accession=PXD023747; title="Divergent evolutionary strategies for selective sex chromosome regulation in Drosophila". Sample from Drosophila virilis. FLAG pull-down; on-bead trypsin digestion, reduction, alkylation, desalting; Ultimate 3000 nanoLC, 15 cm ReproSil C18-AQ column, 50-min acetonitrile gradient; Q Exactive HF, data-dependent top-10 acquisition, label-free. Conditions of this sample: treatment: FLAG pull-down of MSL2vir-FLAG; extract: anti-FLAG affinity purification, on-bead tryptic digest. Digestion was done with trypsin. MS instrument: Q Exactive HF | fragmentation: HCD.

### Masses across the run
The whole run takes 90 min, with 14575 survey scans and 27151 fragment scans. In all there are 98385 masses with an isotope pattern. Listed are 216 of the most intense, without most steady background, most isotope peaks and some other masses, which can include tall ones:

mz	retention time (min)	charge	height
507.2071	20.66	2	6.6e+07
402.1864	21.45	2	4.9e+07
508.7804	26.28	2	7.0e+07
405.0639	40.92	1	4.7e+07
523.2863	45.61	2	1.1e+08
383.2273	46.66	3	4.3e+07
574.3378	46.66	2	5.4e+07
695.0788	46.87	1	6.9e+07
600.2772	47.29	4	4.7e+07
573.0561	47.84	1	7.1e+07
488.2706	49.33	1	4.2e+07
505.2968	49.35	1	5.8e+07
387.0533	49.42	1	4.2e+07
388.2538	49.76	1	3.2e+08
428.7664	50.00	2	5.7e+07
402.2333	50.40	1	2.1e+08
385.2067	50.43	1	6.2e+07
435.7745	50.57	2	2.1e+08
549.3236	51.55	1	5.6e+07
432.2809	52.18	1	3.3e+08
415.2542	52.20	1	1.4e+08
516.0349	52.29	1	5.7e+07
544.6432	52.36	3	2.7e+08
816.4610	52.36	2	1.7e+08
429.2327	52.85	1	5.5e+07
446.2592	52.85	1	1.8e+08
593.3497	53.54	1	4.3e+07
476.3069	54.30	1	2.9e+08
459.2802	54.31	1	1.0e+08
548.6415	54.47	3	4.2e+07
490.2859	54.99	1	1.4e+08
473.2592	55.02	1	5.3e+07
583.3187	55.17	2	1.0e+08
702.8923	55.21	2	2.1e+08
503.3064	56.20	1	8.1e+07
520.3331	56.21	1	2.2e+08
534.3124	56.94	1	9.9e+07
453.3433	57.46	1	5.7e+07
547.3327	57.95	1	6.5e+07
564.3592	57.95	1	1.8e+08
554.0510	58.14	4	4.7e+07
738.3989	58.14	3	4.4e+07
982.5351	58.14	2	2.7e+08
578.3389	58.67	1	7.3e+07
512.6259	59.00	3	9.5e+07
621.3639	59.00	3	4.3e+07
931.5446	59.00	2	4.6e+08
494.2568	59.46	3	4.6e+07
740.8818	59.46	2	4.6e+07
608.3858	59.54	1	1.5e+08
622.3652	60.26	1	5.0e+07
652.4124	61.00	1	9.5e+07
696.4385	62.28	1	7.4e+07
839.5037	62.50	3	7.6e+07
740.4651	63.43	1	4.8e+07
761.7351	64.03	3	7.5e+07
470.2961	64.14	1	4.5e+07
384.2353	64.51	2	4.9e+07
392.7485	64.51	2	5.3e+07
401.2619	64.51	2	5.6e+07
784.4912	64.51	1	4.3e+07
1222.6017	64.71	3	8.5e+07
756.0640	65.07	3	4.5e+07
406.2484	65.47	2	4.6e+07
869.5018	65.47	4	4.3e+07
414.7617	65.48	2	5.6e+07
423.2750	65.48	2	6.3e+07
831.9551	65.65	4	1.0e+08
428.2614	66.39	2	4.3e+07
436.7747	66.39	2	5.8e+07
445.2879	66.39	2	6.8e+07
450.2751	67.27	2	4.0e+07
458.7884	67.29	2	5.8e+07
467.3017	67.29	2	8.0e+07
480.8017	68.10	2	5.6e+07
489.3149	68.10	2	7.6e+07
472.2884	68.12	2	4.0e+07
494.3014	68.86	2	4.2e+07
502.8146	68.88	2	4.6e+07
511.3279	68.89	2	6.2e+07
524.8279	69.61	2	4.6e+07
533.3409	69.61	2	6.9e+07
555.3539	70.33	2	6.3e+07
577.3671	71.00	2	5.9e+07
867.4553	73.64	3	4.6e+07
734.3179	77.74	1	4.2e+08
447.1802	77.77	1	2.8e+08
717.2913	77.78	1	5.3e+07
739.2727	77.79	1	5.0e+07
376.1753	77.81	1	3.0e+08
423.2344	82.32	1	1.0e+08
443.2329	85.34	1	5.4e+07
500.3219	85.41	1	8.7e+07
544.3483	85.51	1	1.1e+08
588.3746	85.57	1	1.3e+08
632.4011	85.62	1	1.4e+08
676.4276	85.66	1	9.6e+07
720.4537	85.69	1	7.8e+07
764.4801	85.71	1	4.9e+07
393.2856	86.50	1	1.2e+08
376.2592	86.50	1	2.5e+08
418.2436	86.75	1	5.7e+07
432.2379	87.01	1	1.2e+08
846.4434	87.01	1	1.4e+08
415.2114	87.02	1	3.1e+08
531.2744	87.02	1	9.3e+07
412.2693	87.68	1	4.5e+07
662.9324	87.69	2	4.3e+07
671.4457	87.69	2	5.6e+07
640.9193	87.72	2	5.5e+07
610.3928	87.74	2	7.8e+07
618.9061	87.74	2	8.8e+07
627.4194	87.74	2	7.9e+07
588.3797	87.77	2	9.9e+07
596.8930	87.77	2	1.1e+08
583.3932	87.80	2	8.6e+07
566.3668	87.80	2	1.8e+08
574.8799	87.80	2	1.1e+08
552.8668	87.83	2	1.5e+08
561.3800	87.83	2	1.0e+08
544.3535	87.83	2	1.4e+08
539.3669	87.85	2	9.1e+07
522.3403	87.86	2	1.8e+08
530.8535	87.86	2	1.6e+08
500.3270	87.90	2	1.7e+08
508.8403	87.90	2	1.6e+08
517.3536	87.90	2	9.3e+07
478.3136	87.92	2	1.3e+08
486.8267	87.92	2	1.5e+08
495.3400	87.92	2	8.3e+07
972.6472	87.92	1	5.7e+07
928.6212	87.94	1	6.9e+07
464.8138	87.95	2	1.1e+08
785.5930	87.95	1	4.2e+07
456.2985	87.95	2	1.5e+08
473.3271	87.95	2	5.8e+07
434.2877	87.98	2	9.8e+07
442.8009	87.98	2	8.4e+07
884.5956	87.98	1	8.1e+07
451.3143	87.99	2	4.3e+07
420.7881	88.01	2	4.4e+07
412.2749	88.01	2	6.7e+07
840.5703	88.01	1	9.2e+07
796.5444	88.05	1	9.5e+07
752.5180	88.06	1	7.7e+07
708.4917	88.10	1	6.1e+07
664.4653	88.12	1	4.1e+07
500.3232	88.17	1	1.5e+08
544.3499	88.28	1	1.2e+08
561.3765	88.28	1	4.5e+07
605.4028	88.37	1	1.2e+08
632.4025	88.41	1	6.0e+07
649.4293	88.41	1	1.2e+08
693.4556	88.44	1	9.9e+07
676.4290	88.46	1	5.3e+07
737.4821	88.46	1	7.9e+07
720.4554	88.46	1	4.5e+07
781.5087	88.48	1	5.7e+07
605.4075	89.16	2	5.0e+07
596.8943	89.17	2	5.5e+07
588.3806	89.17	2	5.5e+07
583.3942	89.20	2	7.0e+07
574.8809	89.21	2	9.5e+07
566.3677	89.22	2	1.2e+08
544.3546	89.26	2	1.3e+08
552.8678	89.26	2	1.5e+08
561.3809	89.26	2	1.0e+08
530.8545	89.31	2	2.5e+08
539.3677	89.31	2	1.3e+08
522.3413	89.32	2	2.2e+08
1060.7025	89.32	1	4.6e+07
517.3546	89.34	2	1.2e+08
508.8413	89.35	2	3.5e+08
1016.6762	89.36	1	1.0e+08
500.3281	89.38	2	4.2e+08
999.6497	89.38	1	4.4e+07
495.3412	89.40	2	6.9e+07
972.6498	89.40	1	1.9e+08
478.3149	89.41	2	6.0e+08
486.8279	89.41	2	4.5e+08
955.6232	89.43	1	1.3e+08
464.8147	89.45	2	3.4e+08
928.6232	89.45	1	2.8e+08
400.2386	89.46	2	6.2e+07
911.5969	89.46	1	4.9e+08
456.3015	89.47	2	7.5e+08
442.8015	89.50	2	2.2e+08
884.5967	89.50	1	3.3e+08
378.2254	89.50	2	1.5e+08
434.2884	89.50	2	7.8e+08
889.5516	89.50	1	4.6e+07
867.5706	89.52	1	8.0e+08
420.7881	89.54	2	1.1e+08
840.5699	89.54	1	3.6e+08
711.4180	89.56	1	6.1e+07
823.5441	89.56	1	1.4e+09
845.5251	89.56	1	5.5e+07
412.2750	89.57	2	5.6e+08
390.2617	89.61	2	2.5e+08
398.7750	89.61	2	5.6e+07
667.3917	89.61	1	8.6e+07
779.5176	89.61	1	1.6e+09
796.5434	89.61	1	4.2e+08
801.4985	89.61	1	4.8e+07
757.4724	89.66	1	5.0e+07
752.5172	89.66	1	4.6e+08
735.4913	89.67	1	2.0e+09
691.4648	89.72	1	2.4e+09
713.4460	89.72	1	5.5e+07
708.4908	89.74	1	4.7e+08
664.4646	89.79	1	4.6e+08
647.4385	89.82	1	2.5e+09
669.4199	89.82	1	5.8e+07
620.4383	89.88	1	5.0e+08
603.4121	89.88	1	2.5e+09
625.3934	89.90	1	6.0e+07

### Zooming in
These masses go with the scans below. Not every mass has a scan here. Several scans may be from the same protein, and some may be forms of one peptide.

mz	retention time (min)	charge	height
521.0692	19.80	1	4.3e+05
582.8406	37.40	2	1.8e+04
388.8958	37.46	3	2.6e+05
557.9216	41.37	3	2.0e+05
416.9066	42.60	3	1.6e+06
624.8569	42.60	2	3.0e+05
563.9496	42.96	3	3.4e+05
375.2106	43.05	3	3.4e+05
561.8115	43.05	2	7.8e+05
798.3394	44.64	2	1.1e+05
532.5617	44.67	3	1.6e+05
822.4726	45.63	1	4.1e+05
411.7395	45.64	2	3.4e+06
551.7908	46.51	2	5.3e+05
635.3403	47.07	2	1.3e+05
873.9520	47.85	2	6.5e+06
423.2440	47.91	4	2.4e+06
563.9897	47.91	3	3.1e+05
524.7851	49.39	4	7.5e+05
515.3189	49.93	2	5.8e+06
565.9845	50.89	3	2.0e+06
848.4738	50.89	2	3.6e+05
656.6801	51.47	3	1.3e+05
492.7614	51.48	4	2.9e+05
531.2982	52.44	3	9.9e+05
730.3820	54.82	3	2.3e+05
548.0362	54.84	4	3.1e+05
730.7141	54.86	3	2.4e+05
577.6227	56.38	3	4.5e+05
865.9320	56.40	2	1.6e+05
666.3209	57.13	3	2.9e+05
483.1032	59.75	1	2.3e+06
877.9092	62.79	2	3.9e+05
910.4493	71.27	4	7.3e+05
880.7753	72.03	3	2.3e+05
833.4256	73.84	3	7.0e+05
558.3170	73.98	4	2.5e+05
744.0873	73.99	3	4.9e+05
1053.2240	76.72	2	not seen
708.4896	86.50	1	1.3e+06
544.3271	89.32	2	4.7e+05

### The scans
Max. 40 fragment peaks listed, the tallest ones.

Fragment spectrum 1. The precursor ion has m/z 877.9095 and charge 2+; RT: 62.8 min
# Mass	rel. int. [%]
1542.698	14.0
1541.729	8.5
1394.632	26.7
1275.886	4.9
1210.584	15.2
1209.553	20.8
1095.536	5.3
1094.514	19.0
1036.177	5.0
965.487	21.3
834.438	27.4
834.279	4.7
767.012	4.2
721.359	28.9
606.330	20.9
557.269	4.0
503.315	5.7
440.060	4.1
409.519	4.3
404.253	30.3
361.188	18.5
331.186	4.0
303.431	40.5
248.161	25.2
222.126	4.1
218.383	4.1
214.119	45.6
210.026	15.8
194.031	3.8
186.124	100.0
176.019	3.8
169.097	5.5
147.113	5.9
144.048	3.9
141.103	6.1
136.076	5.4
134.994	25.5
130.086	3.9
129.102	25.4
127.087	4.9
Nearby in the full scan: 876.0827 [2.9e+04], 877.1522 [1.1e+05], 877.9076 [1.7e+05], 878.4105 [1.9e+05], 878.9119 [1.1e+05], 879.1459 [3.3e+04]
Assignment: NVFGQDEMIDCVGVTK [0.99]
Marked peaks: y1-H2O = 129.102 | y1-NH3 = 130.086 | y1 = 147.113 | a2 = 186.124 | b2 = 214.119 | y2 = 248.161 | b3 = 361.188 | y4 = 404.253 | y5 = 503.315 | y6 = 606.330 | y7 = 721.359 | y8 = 834.438 | y9 = 965.487 | y10 = 1094.514 | y11 = 1209.553 | y13 = 1394.632

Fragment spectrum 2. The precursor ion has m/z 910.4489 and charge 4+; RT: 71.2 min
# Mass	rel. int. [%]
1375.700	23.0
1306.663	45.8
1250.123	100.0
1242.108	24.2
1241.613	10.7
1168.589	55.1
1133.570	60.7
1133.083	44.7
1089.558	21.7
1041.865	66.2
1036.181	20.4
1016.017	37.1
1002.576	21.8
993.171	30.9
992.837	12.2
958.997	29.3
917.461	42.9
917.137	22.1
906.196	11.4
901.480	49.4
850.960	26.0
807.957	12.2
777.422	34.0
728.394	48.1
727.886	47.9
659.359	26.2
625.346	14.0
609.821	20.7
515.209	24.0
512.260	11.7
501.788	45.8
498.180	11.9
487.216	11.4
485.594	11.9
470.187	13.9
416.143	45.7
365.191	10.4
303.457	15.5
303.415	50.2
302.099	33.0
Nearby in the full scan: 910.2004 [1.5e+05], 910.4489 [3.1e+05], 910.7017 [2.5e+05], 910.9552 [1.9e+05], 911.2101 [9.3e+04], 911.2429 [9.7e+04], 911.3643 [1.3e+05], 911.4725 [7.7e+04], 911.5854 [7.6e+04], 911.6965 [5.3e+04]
Assignment: DGENVFGVAHIYASFNDTFVHVTDLSGRETIAR via the M+1 peak [0.99]
Marked peaks: b3 = 302.099 | internal-GVAH = 365.191 | b4 = 416.143 | y13^3 = 485.594 | a5 = 487.216 | b5-NH3 = 498.180 | y9^2 = 501.788 | b5 = 515.209 | y11^2 = 609.821 | y12^2 = 659.359 | y13^2 = 727.886 | y6-NH3 = 728.394 | y14^2 = 777.422 | y15^2 = 850.960 | y16^2 = 901.480 | y24^3 = 917.137 | y17^2 = 958.997 | y27^3 = 992.837 | y27^3 isotope = 993.171 | y9 = 1002.576 | y18^2 = 1016.017 | y28^3 = 1041.865 | y19^2 = 1089.558 | y20^2 = 1133.083 | y21^2 = 1168.589 | y22-NH3^2 = 1241.613 | y22-NH3^2 isotope = 1242.108 | y22^2 = 1250.123 | y23^2 = 1306.663

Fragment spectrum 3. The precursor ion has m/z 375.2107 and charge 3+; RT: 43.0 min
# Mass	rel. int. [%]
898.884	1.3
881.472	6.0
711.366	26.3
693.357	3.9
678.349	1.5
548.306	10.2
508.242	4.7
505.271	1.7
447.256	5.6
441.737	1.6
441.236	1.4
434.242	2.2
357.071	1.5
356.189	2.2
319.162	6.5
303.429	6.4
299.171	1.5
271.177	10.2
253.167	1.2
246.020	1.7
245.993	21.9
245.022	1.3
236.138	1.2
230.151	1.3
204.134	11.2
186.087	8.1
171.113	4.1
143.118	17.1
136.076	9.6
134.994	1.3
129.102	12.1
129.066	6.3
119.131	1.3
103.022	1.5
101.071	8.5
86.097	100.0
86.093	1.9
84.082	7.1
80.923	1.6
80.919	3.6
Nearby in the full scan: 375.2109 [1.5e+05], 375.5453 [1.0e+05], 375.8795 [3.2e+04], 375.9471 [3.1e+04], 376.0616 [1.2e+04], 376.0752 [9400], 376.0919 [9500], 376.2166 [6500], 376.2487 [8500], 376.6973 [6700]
Assignment: IGAGIYTKDGK via the M+1 peak [0.99]
Marked peaks: imm K-NH3 = 84.082 | imm L/I = 86.097 | internal-GA-CO = 101.071 | internal-GA = 129.066 | y1-H2O = 129.102 | imm Y = 136.076 | a2 = 143.118 | b2 = 171.113 | internal-GAG = 186.087 | y2 = 204.134 | internal-TK = 230.151 | a4 = 271.177 | b4 = 299.171 | y3 = 319.162 | y6^2 = 356.189 | y8^2 = 441.236 | y8^2 isotope = 441.737 | y4 = 447.256 | y10^2 = 505.271 | internal-YTKD = 508.242 | y5 = 548.306 | y6-H2O = 693.357 | y6 = 711.366 | y8 = 881.472

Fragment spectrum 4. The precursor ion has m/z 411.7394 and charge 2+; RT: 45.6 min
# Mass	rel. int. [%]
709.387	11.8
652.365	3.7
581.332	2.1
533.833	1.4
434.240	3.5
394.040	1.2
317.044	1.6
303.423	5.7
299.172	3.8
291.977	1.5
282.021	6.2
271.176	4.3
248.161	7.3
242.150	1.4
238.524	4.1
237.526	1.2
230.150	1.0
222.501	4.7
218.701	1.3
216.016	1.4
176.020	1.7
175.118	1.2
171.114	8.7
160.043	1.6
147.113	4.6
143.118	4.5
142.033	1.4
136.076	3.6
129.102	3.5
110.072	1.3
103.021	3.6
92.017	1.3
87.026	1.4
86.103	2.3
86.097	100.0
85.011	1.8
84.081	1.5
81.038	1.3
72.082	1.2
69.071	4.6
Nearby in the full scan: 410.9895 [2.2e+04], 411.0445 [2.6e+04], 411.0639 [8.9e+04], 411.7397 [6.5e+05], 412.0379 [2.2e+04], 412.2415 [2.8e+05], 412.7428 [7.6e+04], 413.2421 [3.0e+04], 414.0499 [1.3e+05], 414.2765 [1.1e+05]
Assignment: IGAGIYTK [0.99]
Marked peaks: imm K-NH3 = 84.081 | imm L/I = 86.097 | y1-H2O = 129.102 | imm Y = 136.076 | a2 = 143.118 | y1 = 147.113 | b2 = 171.114 | y2-H2O = 230.150 | b3 = 242.150 | y2 = 248.161 | a4 = 271.176 | b4 = 299.172 | y5 = 581.332 | y6 = 652.365 | y7 = 709.387

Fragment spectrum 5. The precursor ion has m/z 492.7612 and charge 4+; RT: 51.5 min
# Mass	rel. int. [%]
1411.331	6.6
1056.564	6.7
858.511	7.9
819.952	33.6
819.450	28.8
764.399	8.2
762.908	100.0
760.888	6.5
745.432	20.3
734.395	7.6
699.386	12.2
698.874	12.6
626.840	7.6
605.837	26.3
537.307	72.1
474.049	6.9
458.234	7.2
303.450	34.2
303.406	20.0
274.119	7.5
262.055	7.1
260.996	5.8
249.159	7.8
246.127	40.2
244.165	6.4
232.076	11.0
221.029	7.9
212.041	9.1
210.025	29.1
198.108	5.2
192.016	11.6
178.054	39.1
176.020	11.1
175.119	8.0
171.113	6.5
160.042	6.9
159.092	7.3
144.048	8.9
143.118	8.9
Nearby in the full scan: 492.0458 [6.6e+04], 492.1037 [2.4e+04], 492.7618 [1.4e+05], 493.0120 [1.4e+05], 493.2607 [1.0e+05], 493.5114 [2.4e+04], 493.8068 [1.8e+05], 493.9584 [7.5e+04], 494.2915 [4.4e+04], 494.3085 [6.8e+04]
Assignment: VAC[Carbamidomethyl]IGAWHPSRVSTTVAR [0.90]
Marked peaks: a2 = 143.118 | imm W = 159.092 | b2 = 171.113 | y1 = 175.119 | internal-AC[Carbamidomethyl] = 232.076 | y10^2 = 537.307 | y11^2 = 605.837 | y12^2 = 698.874 | y13^2 = 734.395 | y14^2 = 762.908 | y15^2 = 819.450 | y15^2 isotope = 819.952

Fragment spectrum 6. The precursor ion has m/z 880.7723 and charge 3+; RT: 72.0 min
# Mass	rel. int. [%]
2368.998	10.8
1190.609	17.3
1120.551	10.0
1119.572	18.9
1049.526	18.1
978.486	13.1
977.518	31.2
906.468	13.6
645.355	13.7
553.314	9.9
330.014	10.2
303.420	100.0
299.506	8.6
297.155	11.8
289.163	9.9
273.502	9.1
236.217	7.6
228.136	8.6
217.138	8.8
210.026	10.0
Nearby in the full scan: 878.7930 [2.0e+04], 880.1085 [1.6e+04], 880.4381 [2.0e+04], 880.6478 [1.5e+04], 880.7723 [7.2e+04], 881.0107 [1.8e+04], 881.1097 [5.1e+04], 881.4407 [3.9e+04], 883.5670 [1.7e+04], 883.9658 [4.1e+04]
Assignment: INSVEGQDYLKAMAAAANFAWVNR via the M+1 peak [0.60]; or INSVEGQ[Deamidated]DYLKAMAAAANFAWVNR [0.30]
A deamidated peptide is hard to tell from a heavier isotope of the unmodified one.
Marked peaks for the first candidate: b2 = 228.136 | y2 = 289.163 | b3-H2O = 297.155 | y5 = 645.355 | y7 = 906.468 | y8 = 977.518 | y10 = 1119.572 | y11 = 1190.609

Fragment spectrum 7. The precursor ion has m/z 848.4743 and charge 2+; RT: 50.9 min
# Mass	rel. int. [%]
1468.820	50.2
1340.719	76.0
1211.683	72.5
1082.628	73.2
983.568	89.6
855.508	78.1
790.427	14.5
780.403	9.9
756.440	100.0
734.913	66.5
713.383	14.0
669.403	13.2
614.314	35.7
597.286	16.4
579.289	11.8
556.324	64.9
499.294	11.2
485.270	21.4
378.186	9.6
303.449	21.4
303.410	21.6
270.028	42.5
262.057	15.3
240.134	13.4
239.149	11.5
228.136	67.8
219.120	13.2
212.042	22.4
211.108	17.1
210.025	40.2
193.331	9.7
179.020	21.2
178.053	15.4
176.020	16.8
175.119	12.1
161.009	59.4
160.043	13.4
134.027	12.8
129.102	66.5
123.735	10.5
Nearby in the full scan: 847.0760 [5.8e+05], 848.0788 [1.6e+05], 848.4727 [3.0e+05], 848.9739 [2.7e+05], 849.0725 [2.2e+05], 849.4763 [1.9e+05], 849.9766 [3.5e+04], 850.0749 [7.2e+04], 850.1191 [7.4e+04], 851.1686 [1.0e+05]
Assignment: VQKEEVQVSLGPQVR [0.99]
Marked peaks: y1 = 175.119 | b2-NH3 = 211.108 | b2 = 228.136 | b4 = 485.270 | y4 = 499.294 | y5 = 556.324 | b5-NH3 = 597.286 | b5 = 614.314 | y6 = 669.403 | b6 = 713.383 | y13^2 = 734.913 | y7 = 756.440 | y14-NH3^2 = 790.427 | y8 = 855.508 | y9 = 983.568 | y10 = 1082.628 | y11 = 1211.683 | y12 = 1340.719 | y13 = 1468.820

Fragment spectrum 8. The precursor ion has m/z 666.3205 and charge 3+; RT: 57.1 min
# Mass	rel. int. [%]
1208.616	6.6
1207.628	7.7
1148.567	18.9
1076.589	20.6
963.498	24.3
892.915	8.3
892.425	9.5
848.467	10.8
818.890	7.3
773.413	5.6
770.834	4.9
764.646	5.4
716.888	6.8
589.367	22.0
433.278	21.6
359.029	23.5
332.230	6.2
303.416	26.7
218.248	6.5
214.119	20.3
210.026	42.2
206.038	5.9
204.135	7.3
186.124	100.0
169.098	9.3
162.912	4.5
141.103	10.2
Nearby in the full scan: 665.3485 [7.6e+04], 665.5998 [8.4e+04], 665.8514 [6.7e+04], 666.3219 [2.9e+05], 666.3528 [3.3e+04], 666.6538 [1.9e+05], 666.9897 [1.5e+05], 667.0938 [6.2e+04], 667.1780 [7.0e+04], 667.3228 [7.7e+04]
Compared with scan 1, the neutral mass is about 242.14 Da heavier. Shared peaks include scan 1's b2. Shifted by that mass: that scan's y6 to 848.467 (y8 here), y7 to 963.498 (y9 here), y8 to 1076.589 (y10 here), y9 to 1207.628 (y11 here).
Assignment: NVFGQDEMIDC[Carbamidomethyl]VGVTKGK [0.99]
Marked peaks: a2 = 186.124 | y2 = 204.135 | b2 = 214.119 | y3 = 332.230 | y4 = 433.278 | y6 = 589.367 | y15^2 = 818.890 | y8 = 848.467 | y16^2 = 892.425 | y9 = 963.498 | y10 = 1076.589 | y11 = 1207.628

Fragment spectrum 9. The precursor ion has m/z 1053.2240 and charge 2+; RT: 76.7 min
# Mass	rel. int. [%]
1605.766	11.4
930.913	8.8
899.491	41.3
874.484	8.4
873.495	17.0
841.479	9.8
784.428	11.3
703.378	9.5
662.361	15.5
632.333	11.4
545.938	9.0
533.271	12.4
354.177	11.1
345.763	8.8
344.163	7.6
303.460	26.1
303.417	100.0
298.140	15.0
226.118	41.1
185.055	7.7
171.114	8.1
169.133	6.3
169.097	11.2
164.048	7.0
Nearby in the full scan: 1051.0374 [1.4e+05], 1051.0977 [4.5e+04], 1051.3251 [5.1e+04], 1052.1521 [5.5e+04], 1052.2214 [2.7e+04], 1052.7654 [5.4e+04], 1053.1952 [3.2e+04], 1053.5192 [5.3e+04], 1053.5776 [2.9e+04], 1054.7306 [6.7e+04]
Assignment: unidentified

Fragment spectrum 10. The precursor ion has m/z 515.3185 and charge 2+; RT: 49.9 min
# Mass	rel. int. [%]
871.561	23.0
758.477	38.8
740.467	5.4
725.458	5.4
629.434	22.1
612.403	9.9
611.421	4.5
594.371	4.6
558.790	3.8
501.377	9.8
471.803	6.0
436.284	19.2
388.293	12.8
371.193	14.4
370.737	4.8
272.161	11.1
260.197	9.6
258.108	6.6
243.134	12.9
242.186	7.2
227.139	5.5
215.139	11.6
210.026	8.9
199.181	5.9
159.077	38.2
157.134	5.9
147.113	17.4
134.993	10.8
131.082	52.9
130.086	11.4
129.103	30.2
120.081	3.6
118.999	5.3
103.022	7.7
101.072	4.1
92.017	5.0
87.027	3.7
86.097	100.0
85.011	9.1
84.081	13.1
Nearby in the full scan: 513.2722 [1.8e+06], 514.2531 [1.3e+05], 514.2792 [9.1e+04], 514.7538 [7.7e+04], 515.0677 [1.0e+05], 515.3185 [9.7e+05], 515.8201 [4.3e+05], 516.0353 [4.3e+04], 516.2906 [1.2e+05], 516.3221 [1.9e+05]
Assignment: SALEQIKLK [0.99]
Marked peaks: imm K-NH3 = 84.081 | imm L/I = 86.097 | imm Q = 101.072 | y1-H2O = 129.103 | y1-NH3 = 130.086 | a2 = 131.082 | y1 = 147.113 | b2 = 159.077 | internal-LE-CO = 215.139 | y2-H2O = 242.186 | internal-LE = 243.134 | internal-EQ = 258.108 | y2 = 260.197 | b3 = 272.161 | y6-H2O^2 = 370.737 | internal-LEQ = 371.193 | y3 = 388.293 | y7^2 = 436.284 | y8^2 = 471.803 | y4 = 501.377 | y5-NH3 = 612.403 | y5 = 629.434 | y6-H2O = 740.467 | y6 = 758.477 | y7 = 871.561

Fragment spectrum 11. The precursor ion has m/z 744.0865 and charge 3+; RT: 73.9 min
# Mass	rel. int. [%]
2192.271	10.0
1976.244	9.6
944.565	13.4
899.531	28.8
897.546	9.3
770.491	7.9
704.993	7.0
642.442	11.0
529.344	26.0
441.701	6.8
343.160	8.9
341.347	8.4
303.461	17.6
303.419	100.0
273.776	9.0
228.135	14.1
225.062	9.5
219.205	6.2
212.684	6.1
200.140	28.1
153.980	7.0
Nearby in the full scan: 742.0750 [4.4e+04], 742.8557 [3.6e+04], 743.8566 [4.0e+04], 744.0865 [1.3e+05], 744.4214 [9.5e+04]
Assignment: NLDYKEVLDKLEQIGIAIR [0.90]
Marked peaks: a2 = 200.140 | b2 = 228.135 | b3 = 343.160 | y5 = 529.344 | y6 = 642.442 | y7 = 770.491 | y8 = 899.531 | y16^2 = 944.565

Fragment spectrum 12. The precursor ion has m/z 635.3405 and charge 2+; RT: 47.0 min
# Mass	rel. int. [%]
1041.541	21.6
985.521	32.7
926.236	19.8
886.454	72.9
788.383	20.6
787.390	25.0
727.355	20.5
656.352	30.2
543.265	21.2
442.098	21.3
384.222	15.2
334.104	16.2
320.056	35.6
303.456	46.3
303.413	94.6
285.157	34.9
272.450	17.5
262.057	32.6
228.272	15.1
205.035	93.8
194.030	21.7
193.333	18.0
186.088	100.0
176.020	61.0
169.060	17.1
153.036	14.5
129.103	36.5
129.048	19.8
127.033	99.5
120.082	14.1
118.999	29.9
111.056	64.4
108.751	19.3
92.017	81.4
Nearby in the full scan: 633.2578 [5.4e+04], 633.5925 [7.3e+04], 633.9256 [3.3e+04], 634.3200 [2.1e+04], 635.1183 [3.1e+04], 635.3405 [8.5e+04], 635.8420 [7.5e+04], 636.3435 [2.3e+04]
Assignment: GQVVVMIHSGSR [0.99]
Marked peaks: b2-NH3 = 169.060 | b2 = 186.088 | b3 = 285.157 | b4 = 384.222 | y5 = 543.265 | y6 = 656.352 | y7 = 787.390 | y8 = 886.454 | y9 = 985.521

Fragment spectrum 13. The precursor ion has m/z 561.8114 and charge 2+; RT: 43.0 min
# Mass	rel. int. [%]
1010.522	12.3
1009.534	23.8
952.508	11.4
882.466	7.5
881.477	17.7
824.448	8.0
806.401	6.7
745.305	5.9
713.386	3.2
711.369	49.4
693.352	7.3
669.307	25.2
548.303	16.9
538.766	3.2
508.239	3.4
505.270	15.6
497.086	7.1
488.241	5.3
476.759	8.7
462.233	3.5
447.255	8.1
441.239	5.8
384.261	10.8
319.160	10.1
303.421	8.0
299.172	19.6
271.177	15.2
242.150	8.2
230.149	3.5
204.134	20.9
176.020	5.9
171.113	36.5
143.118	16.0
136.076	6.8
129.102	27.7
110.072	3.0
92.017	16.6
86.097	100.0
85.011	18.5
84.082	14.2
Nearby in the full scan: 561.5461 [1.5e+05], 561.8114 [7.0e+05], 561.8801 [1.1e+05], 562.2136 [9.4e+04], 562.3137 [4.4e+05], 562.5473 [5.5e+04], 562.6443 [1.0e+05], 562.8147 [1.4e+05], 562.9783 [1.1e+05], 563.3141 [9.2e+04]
Relative to scan 4, this peptide measures about 300.14 Da heavier. Recurring here: scan 4's b2, b3 and b4. Moved by the same mass: scan 4's y1 to 447.255 (y4 here), y2 to 548.303 (y5 here), y5 to 881.477 (y8 here), y6 to 952.508 (y9 here), y7 to 1009.534 (y10 here).
Assignment: IGAGIYTKDGK [0.99]
Marked peaks: imm K-NH3 = 84.082 | imm L/I = 86.097 | y1-H2O = 129.102 | imm Y = 136.076 | a2 = 143.118 | b2 = 171.113 | y2 = 204.134 | internal-TK = 230.149 | b3 = 242.150 | a4 = 271.177 | b4 = 299.172 | y3 = 319.160 | y8^2 = 441.239 | y4 = 447.255 | y9^2 = 476.759 | y10^2 = 505.270 | internal-YTKD = 508.239 | y5 = 548.303 | y6-H2O = 693.352 | y6 = 711.369 | y7 = 824.448 | y8 = 881.477 | y9 = 952.508 | y10 = 1009.534

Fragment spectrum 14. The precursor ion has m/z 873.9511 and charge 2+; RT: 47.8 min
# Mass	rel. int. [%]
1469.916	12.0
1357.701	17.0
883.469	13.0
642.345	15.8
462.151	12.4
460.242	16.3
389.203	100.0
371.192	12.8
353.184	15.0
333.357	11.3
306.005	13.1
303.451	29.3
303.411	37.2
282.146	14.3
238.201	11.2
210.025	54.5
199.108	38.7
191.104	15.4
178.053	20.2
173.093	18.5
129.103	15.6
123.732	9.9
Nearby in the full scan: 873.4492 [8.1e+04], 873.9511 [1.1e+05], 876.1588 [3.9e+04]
Assignment: LKEEAAATTSAAAAAPTTA via the M+1 peak [0.60]; or anything else [0.40]
Marked peaks: y2-H2O = 173.093 | y2 = 191.104 | y4-H2O = 371.192 | y4 = 389.203 | y5 = 460.242 | b6 = 642.345 | b15 = 1357.701

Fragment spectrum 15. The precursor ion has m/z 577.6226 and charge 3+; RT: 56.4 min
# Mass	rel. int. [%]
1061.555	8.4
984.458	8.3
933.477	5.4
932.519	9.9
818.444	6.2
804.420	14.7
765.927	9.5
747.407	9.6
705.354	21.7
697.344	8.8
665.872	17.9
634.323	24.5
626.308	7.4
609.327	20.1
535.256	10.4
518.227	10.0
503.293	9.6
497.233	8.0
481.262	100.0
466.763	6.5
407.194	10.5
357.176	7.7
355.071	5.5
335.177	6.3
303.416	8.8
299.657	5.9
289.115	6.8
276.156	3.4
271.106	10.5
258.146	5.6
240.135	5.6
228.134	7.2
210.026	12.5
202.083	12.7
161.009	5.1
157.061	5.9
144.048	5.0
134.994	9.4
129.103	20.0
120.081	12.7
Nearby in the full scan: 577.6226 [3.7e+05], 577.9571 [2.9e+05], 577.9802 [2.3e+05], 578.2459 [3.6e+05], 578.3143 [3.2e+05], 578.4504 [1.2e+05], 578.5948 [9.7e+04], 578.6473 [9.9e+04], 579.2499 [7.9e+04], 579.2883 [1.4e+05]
Assignment: GFGHQVATDALVQMEK [0.99]
Marked peaks: imm F = 120.081 | y1-H2O = 129.103 | y2-H2O = 258.146 | y2 = 276.156 | y3 = 407.194 | y4-NH3 = 518.227 | y4 = 535.256 | b6 = 626.308 | y5 = 634.323 | b7 = 697.344 | y6 = 747.407 | y7 = 818.444 | y8 = 933.477 | b10 = 984.458
Further peaks fit a co-eluting peptide: SNSLLGVEKVSDQLSR, charge 3, m/z 577.98; its peaks: b2 = 202.083 | b3 = 289.115 | y4 = 503.293 | y6 = 705.354 | y7 = 804.420 | y8 = 932.519 | y9 = 1061.555

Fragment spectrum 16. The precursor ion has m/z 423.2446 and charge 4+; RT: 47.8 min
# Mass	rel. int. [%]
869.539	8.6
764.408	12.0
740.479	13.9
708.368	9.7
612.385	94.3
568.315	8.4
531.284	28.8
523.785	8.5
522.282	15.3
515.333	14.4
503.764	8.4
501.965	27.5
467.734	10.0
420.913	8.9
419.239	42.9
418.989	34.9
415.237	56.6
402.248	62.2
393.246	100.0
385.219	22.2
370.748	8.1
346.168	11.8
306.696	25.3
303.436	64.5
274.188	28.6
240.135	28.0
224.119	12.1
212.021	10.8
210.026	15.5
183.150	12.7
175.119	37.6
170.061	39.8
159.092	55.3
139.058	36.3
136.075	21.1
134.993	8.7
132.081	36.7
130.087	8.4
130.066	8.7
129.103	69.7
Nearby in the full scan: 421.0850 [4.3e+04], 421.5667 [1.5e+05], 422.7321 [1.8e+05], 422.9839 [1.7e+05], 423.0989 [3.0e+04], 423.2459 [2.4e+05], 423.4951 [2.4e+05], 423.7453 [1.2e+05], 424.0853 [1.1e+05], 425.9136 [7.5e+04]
Assignment: WVREHLEKPIQVR [0.99]
Marked peaks: imm W = 159.092 | y1 = 175.119 | y2 = 274.188 | y5^2 = 306.696 | b5-NH3^2 = 346.168 | y6^2 = 370.748 | y3-NH3 = 385.219 | y3 = 402.248 | prec-NH3^4 = 418.989 | prec-NH3^4 isotope = 419.239 | y12^3 = 501.965 | y4 = 515.333 | internal-VREH = 522.282 | b8-NH3^2 = 531.284 | y5 = 612.385 | b5 = 708.368 | y6 = 740.479

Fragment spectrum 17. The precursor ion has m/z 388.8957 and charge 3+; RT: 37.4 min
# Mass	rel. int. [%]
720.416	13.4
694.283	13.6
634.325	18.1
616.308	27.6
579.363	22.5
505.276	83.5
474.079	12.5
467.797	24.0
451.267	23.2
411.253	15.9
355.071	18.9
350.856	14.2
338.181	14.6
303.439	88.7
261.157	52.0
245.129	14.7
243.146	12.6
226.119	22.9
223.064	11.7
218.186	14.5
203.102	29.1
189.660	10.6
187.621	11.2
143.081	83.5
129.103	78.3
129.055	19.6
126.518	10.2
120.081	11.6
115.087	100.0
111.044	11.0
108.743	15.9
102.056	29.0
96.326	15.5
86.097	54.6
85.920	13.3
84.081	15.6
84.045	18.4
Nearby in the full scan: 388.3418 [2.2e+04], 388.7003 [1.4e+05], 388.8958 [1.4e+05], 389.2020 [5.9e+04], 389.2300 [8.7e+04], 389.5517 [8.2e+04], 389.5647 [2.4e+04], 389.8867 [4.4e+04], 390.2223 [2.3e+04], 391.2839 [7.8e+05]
Assignment: TEINKKIYR [0.99]
Marked peaks: imm E-H2O = 84.045 | imm K-NH3 = 84.081 | imm L/I = 86.097 | imm E = 102.056 | a2 = 203.102 | y2 = 338.181 | y6^2 = 411.253 | y3 = 451.267 | y7^2 = 467.797 | y4 = 579.363

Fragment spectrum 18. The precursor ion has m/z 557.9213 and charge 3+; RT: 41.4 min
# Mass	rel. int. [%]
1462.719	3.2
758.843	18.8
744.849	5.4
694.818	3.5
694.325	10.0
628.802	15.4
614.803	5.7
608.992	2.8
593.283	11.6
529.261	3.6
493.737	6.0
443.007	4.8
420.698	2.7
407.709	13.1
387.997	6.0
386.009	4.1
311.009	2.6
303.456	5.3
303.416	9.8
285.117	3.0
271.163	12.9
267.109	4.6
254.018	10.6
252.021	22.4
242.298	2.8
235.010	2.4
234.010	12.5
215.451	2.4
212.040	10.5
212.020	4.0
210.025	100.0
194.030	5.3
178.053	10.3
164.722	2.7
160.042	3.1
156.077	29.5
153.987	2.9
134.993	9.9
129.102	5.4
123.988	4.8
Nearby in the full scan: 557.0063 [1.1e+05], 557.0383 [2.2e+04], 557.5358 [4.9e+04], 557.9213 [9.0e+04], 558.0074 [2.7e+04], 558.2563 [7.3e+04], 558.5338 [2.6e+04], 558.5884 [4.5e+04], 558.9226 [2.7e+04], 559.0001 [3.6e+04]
Assignment: RRLDTGDGDAQAMEH [0.99]
Marked peaks: y1 = 156.077 | y2-H2O = 267.109 | b4^2 = 271.163 | y2 = 285.117 | b7^2 = 407.709 | b9^2 = 493.737 | b10^2 = 529.261 | b11^2 = 593.283 | b12^2 = 628.802 | b13^2 = 694.325 | b14^2 = 758.843

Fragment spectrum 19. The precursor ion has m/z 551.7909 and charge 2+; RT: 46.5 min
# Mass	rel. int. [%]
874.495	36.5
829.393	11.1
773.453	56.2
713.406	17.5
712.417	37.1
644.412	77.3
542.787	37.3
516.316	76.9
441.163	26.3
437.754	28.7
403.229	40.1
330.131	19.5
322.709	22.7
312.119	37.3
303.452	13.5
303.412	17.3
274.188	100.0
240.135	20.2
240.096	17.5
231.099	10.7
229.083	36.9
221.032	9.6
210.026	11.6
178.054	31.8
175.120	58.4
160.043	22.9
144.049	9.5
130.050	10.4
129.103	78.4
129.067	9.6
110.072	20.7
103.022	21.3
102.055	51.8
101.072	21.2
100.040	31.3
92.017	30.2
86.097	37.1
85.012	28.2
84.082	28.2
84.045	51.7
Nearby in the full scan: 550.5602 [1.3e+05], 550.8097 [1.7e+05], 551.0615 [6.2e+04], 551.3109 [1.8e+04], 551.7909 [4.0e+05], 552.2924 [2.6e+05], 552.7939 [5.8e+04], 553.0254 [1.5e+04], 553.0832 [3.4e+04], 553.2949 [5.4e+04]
Assignment: [Acetyl]-GETEKIEVR [0.99]
Marked peaks: imm E-H2O = 84.045 | imm K-NH3 = 84.082 | imm L/I = 86.097 | b1 = 100.040 | imm E = 102.055 | y1 = 175.120 | b2 = 229.083 | internal-ET = 231.099 | y2 = 274.188 | b3-H2O = 312.119 | y5^2 = 322.709 | b3 = 330.131 | y3 = 403.229 | y7^2 = 437.754 | b4-H2O = 441.163 | y4 = 516.316 | prec-H2O^2 = 542.787 | y5 = 644.412 | y6 = 773.453 | b7 = 829.393 | y7 = 874.495

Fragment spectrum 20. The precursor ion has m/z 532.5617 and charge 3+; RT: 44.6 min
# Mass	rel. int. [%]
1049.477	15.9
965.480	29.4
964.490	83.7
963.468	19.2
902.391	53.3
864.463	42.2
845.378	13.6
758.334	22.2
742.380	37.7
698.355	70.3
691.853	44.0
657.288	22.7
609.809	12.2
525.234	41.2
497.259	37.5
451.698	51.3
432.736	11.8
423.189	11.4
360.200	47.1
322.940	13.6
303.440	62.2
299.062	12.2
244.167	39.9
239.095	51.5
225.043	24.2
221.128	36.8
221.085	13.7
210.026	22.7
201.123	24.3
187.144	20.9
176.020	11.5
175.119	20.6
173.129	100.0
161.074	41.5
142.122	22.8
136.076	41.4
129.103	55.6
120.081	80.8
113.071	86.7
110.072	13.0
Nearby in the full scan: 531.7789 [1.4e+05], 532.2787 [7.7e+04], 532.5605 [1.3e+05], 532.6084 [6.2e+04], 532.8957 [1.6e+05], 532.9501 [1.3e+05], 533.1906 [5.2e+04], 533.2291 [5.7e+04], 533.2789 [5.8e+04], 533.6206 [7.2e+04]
Assignment: GMQETFGSTC[Carbamidomethyl]HGAGR [0.99]
Marked peaks: imm H = 110.072 | imm F = 120.081 | a2 = 161.074 | y1 = 175.119 | y4 = 360.200 | y8^2 = 423.189 | y9^2 = 451.698 | y5 = 497.259 | y10^2 = 525.234 | y6 = 657.288 | y7 = 758.334 | y8 = 845.378 | y9 = 902.391

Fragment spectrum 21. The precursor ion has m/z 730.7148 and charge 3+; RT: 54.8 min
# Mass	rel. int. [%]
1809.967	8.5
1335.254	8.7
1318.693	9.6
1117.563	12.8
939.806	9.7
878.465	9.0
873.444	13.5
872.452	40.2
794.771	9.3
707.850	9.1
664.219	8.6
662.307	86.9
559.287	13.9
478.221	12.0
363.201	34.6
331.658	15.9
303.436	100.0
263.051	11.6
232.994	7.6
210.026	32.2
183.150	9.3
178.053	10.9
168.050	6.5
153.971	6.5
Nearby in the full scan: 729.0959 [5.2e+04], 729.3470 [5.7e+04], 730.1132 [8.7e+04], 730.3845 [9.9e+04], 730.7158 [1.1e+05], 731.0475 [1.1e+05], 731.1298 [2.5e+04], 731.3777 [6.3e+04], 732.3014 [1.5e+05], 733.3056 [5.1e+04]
Assignment: SSMKIGRIEDVTPIPSDSTR via the M+1 peak [0.90]
Marked peaks: y6^2 = 331.658 | y3 = 363.201 | y4 = 478.221 | b10^2 = 559.287 | y6 = 662.307 | y8 = 872.452 | y16^2 = 878.465 | b10 = 1117.563

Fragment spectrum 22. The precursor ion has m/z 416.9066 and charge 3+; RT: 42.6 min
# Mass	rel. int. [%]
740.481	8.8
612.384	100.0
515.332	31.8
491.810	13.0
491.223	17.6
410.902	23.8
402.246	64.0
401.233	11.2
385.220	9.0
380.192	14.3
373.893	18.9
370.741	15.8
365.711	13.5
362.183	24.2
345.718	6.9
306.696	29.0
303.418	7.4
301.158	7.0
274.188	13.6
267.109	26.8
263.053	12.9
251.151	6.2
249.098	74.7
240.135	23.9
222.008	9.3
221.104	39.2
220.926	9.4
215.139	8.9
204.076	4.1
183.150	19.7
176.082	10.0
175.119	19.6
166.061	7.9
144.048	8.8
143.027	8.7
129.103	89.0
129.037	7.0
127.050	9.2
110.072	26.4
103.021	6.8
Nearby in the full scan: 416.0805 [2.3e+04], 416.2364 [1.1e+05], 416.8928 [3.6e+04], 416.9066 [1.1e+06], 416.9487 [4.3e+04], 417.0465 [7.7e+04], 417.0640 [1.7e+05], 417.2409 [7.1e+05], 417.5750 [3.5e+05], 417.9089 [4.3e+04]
Against scan 16, the neutral mass is about 441.25 Da lighter. The peaks in common include scan 16's y1, y2, y3, y4, y5, y5^2, y6 and y6^2. Shifted by that mass: scan 16's b5 to 267.109 (b2 here).
Assignment: EHLEKPIQVR [0.99]
Marked peaks: imm H = 110.072 | y1 = 175.119 | b2-H2O = 249.098 | internal-HL = 251.151 | b2 = 267.109 | y2 = 274.188 | y5^2 = 306.696 | b3-H2O = 362.183 | y6^2 = 370.741 | y9^3 = 373.893 | b3 = 380.192 | y3-NH3 = 385.220 | y3 = 402.246 | prec-H2O^3 = 410.902 | b4-H2O = 491.223 | y8^2 = 491.810 | y4 = 515.332 | y5 = 612.384 | y6 = 740.481

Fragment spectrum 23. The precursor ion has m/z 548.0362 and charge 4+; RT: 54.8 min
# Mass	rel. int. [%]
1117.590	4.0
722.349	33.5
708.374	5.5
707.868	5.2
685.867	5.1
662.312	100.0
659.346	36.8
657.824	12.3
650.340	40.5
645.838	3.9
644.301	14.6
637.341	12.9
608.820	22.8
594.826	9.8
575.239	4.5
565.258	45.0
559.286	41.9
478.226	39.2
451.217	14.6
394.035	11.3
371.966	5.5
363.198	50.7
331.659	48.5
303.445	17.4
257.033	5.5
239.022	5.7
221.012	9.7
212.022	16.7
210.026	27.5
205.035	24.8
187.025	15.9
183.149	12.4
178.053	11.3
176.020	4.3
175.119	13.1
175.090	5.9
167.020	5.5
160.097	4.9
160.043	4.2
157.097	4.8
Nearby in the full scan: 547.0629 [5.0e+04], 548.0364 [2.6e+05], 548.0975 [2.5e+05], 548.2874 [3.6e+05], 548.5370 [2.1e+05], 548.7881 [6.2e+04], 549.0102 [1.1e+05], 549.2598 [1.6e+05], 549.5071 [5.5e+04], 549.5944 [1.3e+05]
Assignment: SSMKIGRIEDVTPIPSDSTR [0.90]
Marked peaks: y1 = 175.119 | y6^2 = 331.659 | y3 = 363.198 | y4 = 478.226 | b10^2 = 559.286 | y5 = 565.258 | b11^2 = 608.820 | y6-H2O = 644.301 | b12-H2O^2 = 650.340 | b12^2 = 659.346 | y6 = 662.312 | b13^2 = 707.868 | b13^2 isotope = 708.374

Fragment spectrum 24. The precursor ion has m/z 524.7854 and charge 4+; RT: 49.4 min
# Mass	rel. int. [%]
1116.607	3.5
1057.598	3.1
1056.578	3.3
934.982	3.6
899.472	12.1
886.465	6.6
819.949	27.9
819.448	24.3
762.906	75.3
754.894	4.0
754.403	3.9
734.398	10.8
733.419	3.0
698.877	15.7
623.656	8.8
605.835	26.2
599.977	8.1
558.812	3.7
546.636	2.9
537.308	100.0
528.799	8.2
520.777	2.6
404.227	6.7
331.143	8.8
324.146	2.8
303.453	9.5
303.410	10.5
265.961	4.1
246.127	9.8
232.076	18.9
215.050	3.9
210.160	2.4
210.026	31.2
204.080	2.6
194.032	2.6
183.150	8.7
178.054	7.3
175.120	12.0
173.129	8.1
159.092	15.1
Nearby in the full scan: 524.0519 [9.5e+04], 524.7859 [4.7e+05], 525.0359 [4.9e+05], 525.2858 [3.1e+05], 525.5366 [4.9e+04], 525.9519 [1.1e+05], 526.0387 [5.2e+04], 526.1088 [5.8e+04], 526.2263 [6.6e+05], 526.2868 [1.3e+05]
Relative to scan 5, the neutral mass is about 128.10 Da heavier. The peaks in common include scan 5's y1, y10^2, y11^2, y12^2, y13^2, y14^2 and y15^2.
Assignment: KVAC[Carbamidomethyl]IGAWHPSRVSTTVAR [0.99]
Marked peaks: imm W = 159.092 | y1 = 175.120 | internal-AC[Carbamidomethyl]-CO = 204.080 | b2-H2O = 210.160 | internal-AC[Carbamidomethyl] = 232.076 | internal-WH = 324.146 | internal-VAC[Carbamidomethyl] = 331.143 | y11^3 = 404.227 | y10-NH3^2 = 528.799 | y10^2 = 537.308 | y15^3 = 546.636 | y16^3 = 599.977 | y11^2 = 605.835 | y17^3 = 623.656 | y12^2 = 698.877 | y7 = 733.419 | y13^2 = 734.398 | y14-NH3^2 = 754.403 | y14^2 = 762.906 | y15^2 = 819.448 | y15^2 isotope = 819.949 | b8 = 886.465 | y16^2 = 899.472 | y17^2 = 934.982 | y10-NH3 = 1056.578

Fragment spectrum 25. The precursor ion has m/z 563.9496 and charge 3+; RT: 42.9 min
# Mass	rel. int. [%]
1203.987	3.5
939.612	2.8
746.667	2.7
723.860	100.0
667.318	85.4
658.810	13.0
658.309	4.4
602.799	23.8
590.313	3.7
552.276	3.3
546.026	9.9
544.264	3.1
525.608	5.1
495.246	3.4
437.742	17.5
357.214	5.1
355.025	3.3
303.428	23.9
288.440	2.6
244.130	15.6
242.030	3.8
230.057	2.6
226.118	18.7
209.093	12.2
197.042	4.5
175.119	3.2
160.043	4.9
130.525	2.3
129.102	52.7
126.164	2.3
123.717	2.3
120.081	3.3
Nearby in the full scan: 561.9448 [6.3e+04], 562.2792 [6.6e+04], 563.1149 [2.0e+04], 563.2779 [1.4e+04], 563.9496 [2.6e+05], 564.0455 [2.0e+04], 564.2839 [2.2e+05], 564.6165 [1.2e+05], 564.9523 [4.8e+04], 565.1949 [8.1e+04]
Assignment: DKIETNDRQLAC[Carbamidomethyl]AR [0.99]
Marked peaks: y1 = 175.119 | b2-H2O = 226.118 | b2 = 244.130 | b3 = 357.214 | y7^2 = 437.742 | y8^2 = 495.246 | y13^3 = 525.608 | y9^2 = 552.276 | y5 = 590.313 | y10^2 = 602.799 | y11-H2O^2 = 658.309 | y11-NH3^2 = 658.810 | y11^2 = 667.318 | y12^2 = 723.860

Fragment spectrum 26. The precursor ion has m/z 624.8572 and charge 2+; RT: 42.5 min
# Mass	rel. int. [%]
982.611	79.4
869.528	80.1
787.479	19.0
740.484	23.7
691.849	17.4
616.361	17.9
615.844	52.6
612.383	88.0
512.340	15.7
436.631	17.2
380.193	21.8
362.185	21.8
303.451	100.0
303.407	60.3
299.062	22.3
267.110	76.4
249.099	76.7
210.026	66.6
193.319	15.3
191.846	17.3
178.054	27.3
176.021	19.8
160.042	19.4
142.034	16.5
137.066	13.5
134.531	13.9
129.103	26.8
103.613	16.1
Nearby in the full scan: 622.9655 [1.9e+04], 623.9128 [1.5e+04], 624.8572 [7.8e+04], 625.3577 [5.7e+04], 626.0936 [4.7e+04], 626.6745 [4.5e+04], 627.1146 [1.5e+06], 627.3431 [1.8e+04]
The same neutral mass as scan 22, in a different charge state and at about the same time. Recurring here: that scan's b2, b3, y5 and y6.
Assignment: EHLEKPIQVR [0.90]
Marked peaks: b2-H2O = 249.099 | b2 = 267.110 | b3-H2O = 362.185 | b3 = 380.193 | y5 = 612.383 | prec-H2O^2 = 615.844 | y6 = 740.484 | y7 = 869.528 | y8 = 982.611

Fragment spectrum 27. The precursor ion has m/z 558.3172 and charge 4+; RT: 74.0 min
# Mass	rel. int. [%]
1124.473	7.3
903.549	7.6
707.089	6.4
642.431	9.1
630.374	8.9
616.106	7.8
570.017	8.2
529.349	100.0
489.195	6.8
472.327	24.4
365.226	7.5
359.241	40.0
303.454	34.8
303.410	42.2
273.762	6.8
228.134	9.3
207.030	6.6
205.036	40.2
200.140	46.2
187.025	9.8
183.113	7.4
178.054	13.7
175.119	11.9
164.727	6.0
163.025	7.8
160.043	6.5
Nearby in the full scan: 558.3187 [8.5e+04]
The same neutral mass as scan 11, at another charge and at about the same time. Recurring here: that scan's b2, y5 and y6.
Assignment: NLDYKEVLDKLEQIGIAIR [0.90]
Marked peaks: y1 = 175.119 | a2 = 200.140 | b2 = 228.134 | y3 = 359.241 | y4 = 472.327 | b4-NH3 = 489.195 | y5 = 529.349 | y6 = 642.431

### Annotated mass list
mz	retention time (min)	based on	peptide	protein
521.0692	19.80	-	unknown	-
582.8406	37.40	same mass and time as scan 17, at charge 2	TEINKKIYR	Uncharacterized protein, isoform A (B4LZI6)
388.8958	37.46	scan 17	TEINKKIYR	Uncharacterized protein, isoform A (B4LZI6)
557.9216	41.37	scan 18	RRLDTGDGDAQAMEH	RuvB-like helicase (B4LCH3)
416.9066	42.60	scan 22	EHLEKPIQVR	Uncharacterized protein, isoform A (B4LZI6)
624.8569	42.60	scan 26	EHLEKPIQVR	Uncharacterized protein, isoform A (B4LZI6)
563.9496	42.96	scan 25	DKIETNDRQLAC[Carbamidomethyl]AR	RNA-splicing ligase RtcB homolog (B4M963)
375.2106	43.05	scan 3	IGAGIYTKDGK via the M+1 peak	Uncharacterized protein, isoform A (B4LZI6)
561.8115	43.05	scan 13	IGAGIYTKDGK	Uncharacterized protein, isoform A (B4LZI6)
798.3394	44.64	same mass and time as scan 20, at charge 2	GMQETFGSTC[Carbamidomethyl]HGAGR	RNA-splicing ligase RtcB homolog (B4M963)
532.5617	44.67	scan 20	GMQETFGSTC[Carbamidomethyl]HGAGR	RNA-splicing ligase RtcB homolog (B4M963)
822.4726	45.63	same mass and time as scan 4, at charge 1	IGAGIYTK	Uncharacterized protein, isoform A (B4LZI6)
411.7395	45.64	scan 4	IGAGIYTK	Uncharacterized protein, isoform A (B4LZI6)
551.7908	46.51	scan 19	[Acetyl]-GETEKIEVR	RuvB-like helicase (B4LCH3)
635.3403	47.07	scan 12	GQVVVMIHSGSR	RNA-splicing ligase RtcB homolog (B4M963)
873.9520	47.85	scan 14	LKEEAAATTSAAAAAPTTA via the M+1 peak (uncertain)	Uncharacterized protein, isoform A (B4LZI6), if the peptide is right
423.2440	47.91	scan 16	WVREHLEKPIQVR	Uncharacterized protein, isoform A (B4LZI6)
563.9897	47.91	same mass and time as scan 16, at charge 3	WVREHLEKPIQVR	Uncharacterized protein, isoform A (B4LZI6)
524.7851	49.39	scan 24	KVAC[Carbamidomethyl]IGAWHPSRVSTTVAR	Uncharacterized protein, isoform A (B4LZI6)
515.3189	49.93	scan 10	SALEQIKLK	Uncharacterized protein, isoform A (B4LZI6)
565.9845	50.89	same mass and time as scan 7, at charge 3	VQKEEVQVSLGPQVR	40S ribosomal protein S14a (B4M2G0)
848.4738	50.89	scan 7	VQKEEVQVSLGPQVR	40S ribosomal protein S14a (B4M2G0)
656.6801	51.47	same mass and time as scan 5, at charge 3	VAC[Carbamidomethyl]IGAWHPSRVSTTVAR	Uncharacterized protein, isoform A (B4LZI6)
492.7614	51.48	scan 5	VAC[Carbamidomethyl]IGAWHPSRVSTTVAR	Uncharacterized protein, isoform A (B4LZI6)
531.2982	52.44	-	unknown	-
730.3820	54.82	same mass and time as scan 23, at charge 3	SSMKIGRIEDVTPIPSDSTR	40S ribosomal protein S14a (B4M2G0)
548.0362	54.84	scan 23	SSMKIGRIEDVTPIPSDSTR	40S ribosomal protein S14a (B4M2G0)
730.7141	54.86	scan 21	SSMKIGRIEDVTPIPSDSTR via the M+1 peak	40S ribosomal protein S14a (B4M2G0)
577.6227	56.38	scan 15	GFGHQVATDALVQMEK	RNA-splicing ligase RtcB homolog (B4M963)
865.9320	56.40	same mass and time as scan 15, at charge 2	GFGHQVATDALVQMEK	RNA-splicing ligase RtcB homolog (B4M963)
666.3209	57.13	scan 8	NVFGQDEMIDC[Carbamidomethyl]VGVTKGK	Uncharacterized protein, isoform A (B4LZI6)
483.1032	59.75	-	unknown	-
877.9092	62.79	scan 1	NVFGQDEMIDCVGVTK	Uncharacterized protein, isoform A (B4LZI6)
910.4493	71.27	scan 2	DGENVFGVAHIYASFNDTFVHVTDLSGRETIAR via the M+1 peak	40S ribosomal protein S14a (B4M2G0)
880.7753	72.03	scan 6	INSVEGQDYLKAMAAAANFAWVNR via the M+1 peak (uncertain)	RNA-splicing ligase RtcB homolog (B4M963)
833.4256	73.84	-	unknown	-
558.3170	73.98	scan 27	NLDYKEVLDKLEQIGIAIR	RNA-splicing ligase RtcB homolog (B4M963)
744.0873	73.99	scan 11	NLDYKEVLDKLEQIGIAIR	RNA-splicing ligase RtcB homolog (B4M963)
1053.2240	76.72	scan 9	unknown	-
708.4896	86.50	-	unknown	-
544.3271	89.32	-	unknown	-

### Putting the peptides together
- Scans 1, 3, 4, 5, 8, 10, 13, 16, 17, 22, 24 and 26: 10 peptides of Uncharacterized protein, isoform A (Dvir\GJ23255, B4LZI6). These scans cover residues 196-226, 250-268, 278-297 and 358-366 of its 415 residues. Scan 14 may belong here too.
- Scans 2, 7, 21 and 23: 3 peptides of 40S ribosomal protein S14a (Dvir\GJ18661, B4M2G0). These scans cover residues 8-55 and 122-141 of its 151 residues.
- Scans 6, 11, 12, 15, 20, 25 and 27: 6 peptides of RNA-splicing ligase RtcB homolog (Dvir\GJ18257, B4M963). These scans cover residues 253-280, 285-322, 419-433 and 443-461 of its 506 residues.
- Scans 18 and 19: 2 peptides of RuvB-like helicase (Dvir\GJ13482, B4LCH3). These scans cover residues 2-10 and 468-482 of its 482 residues.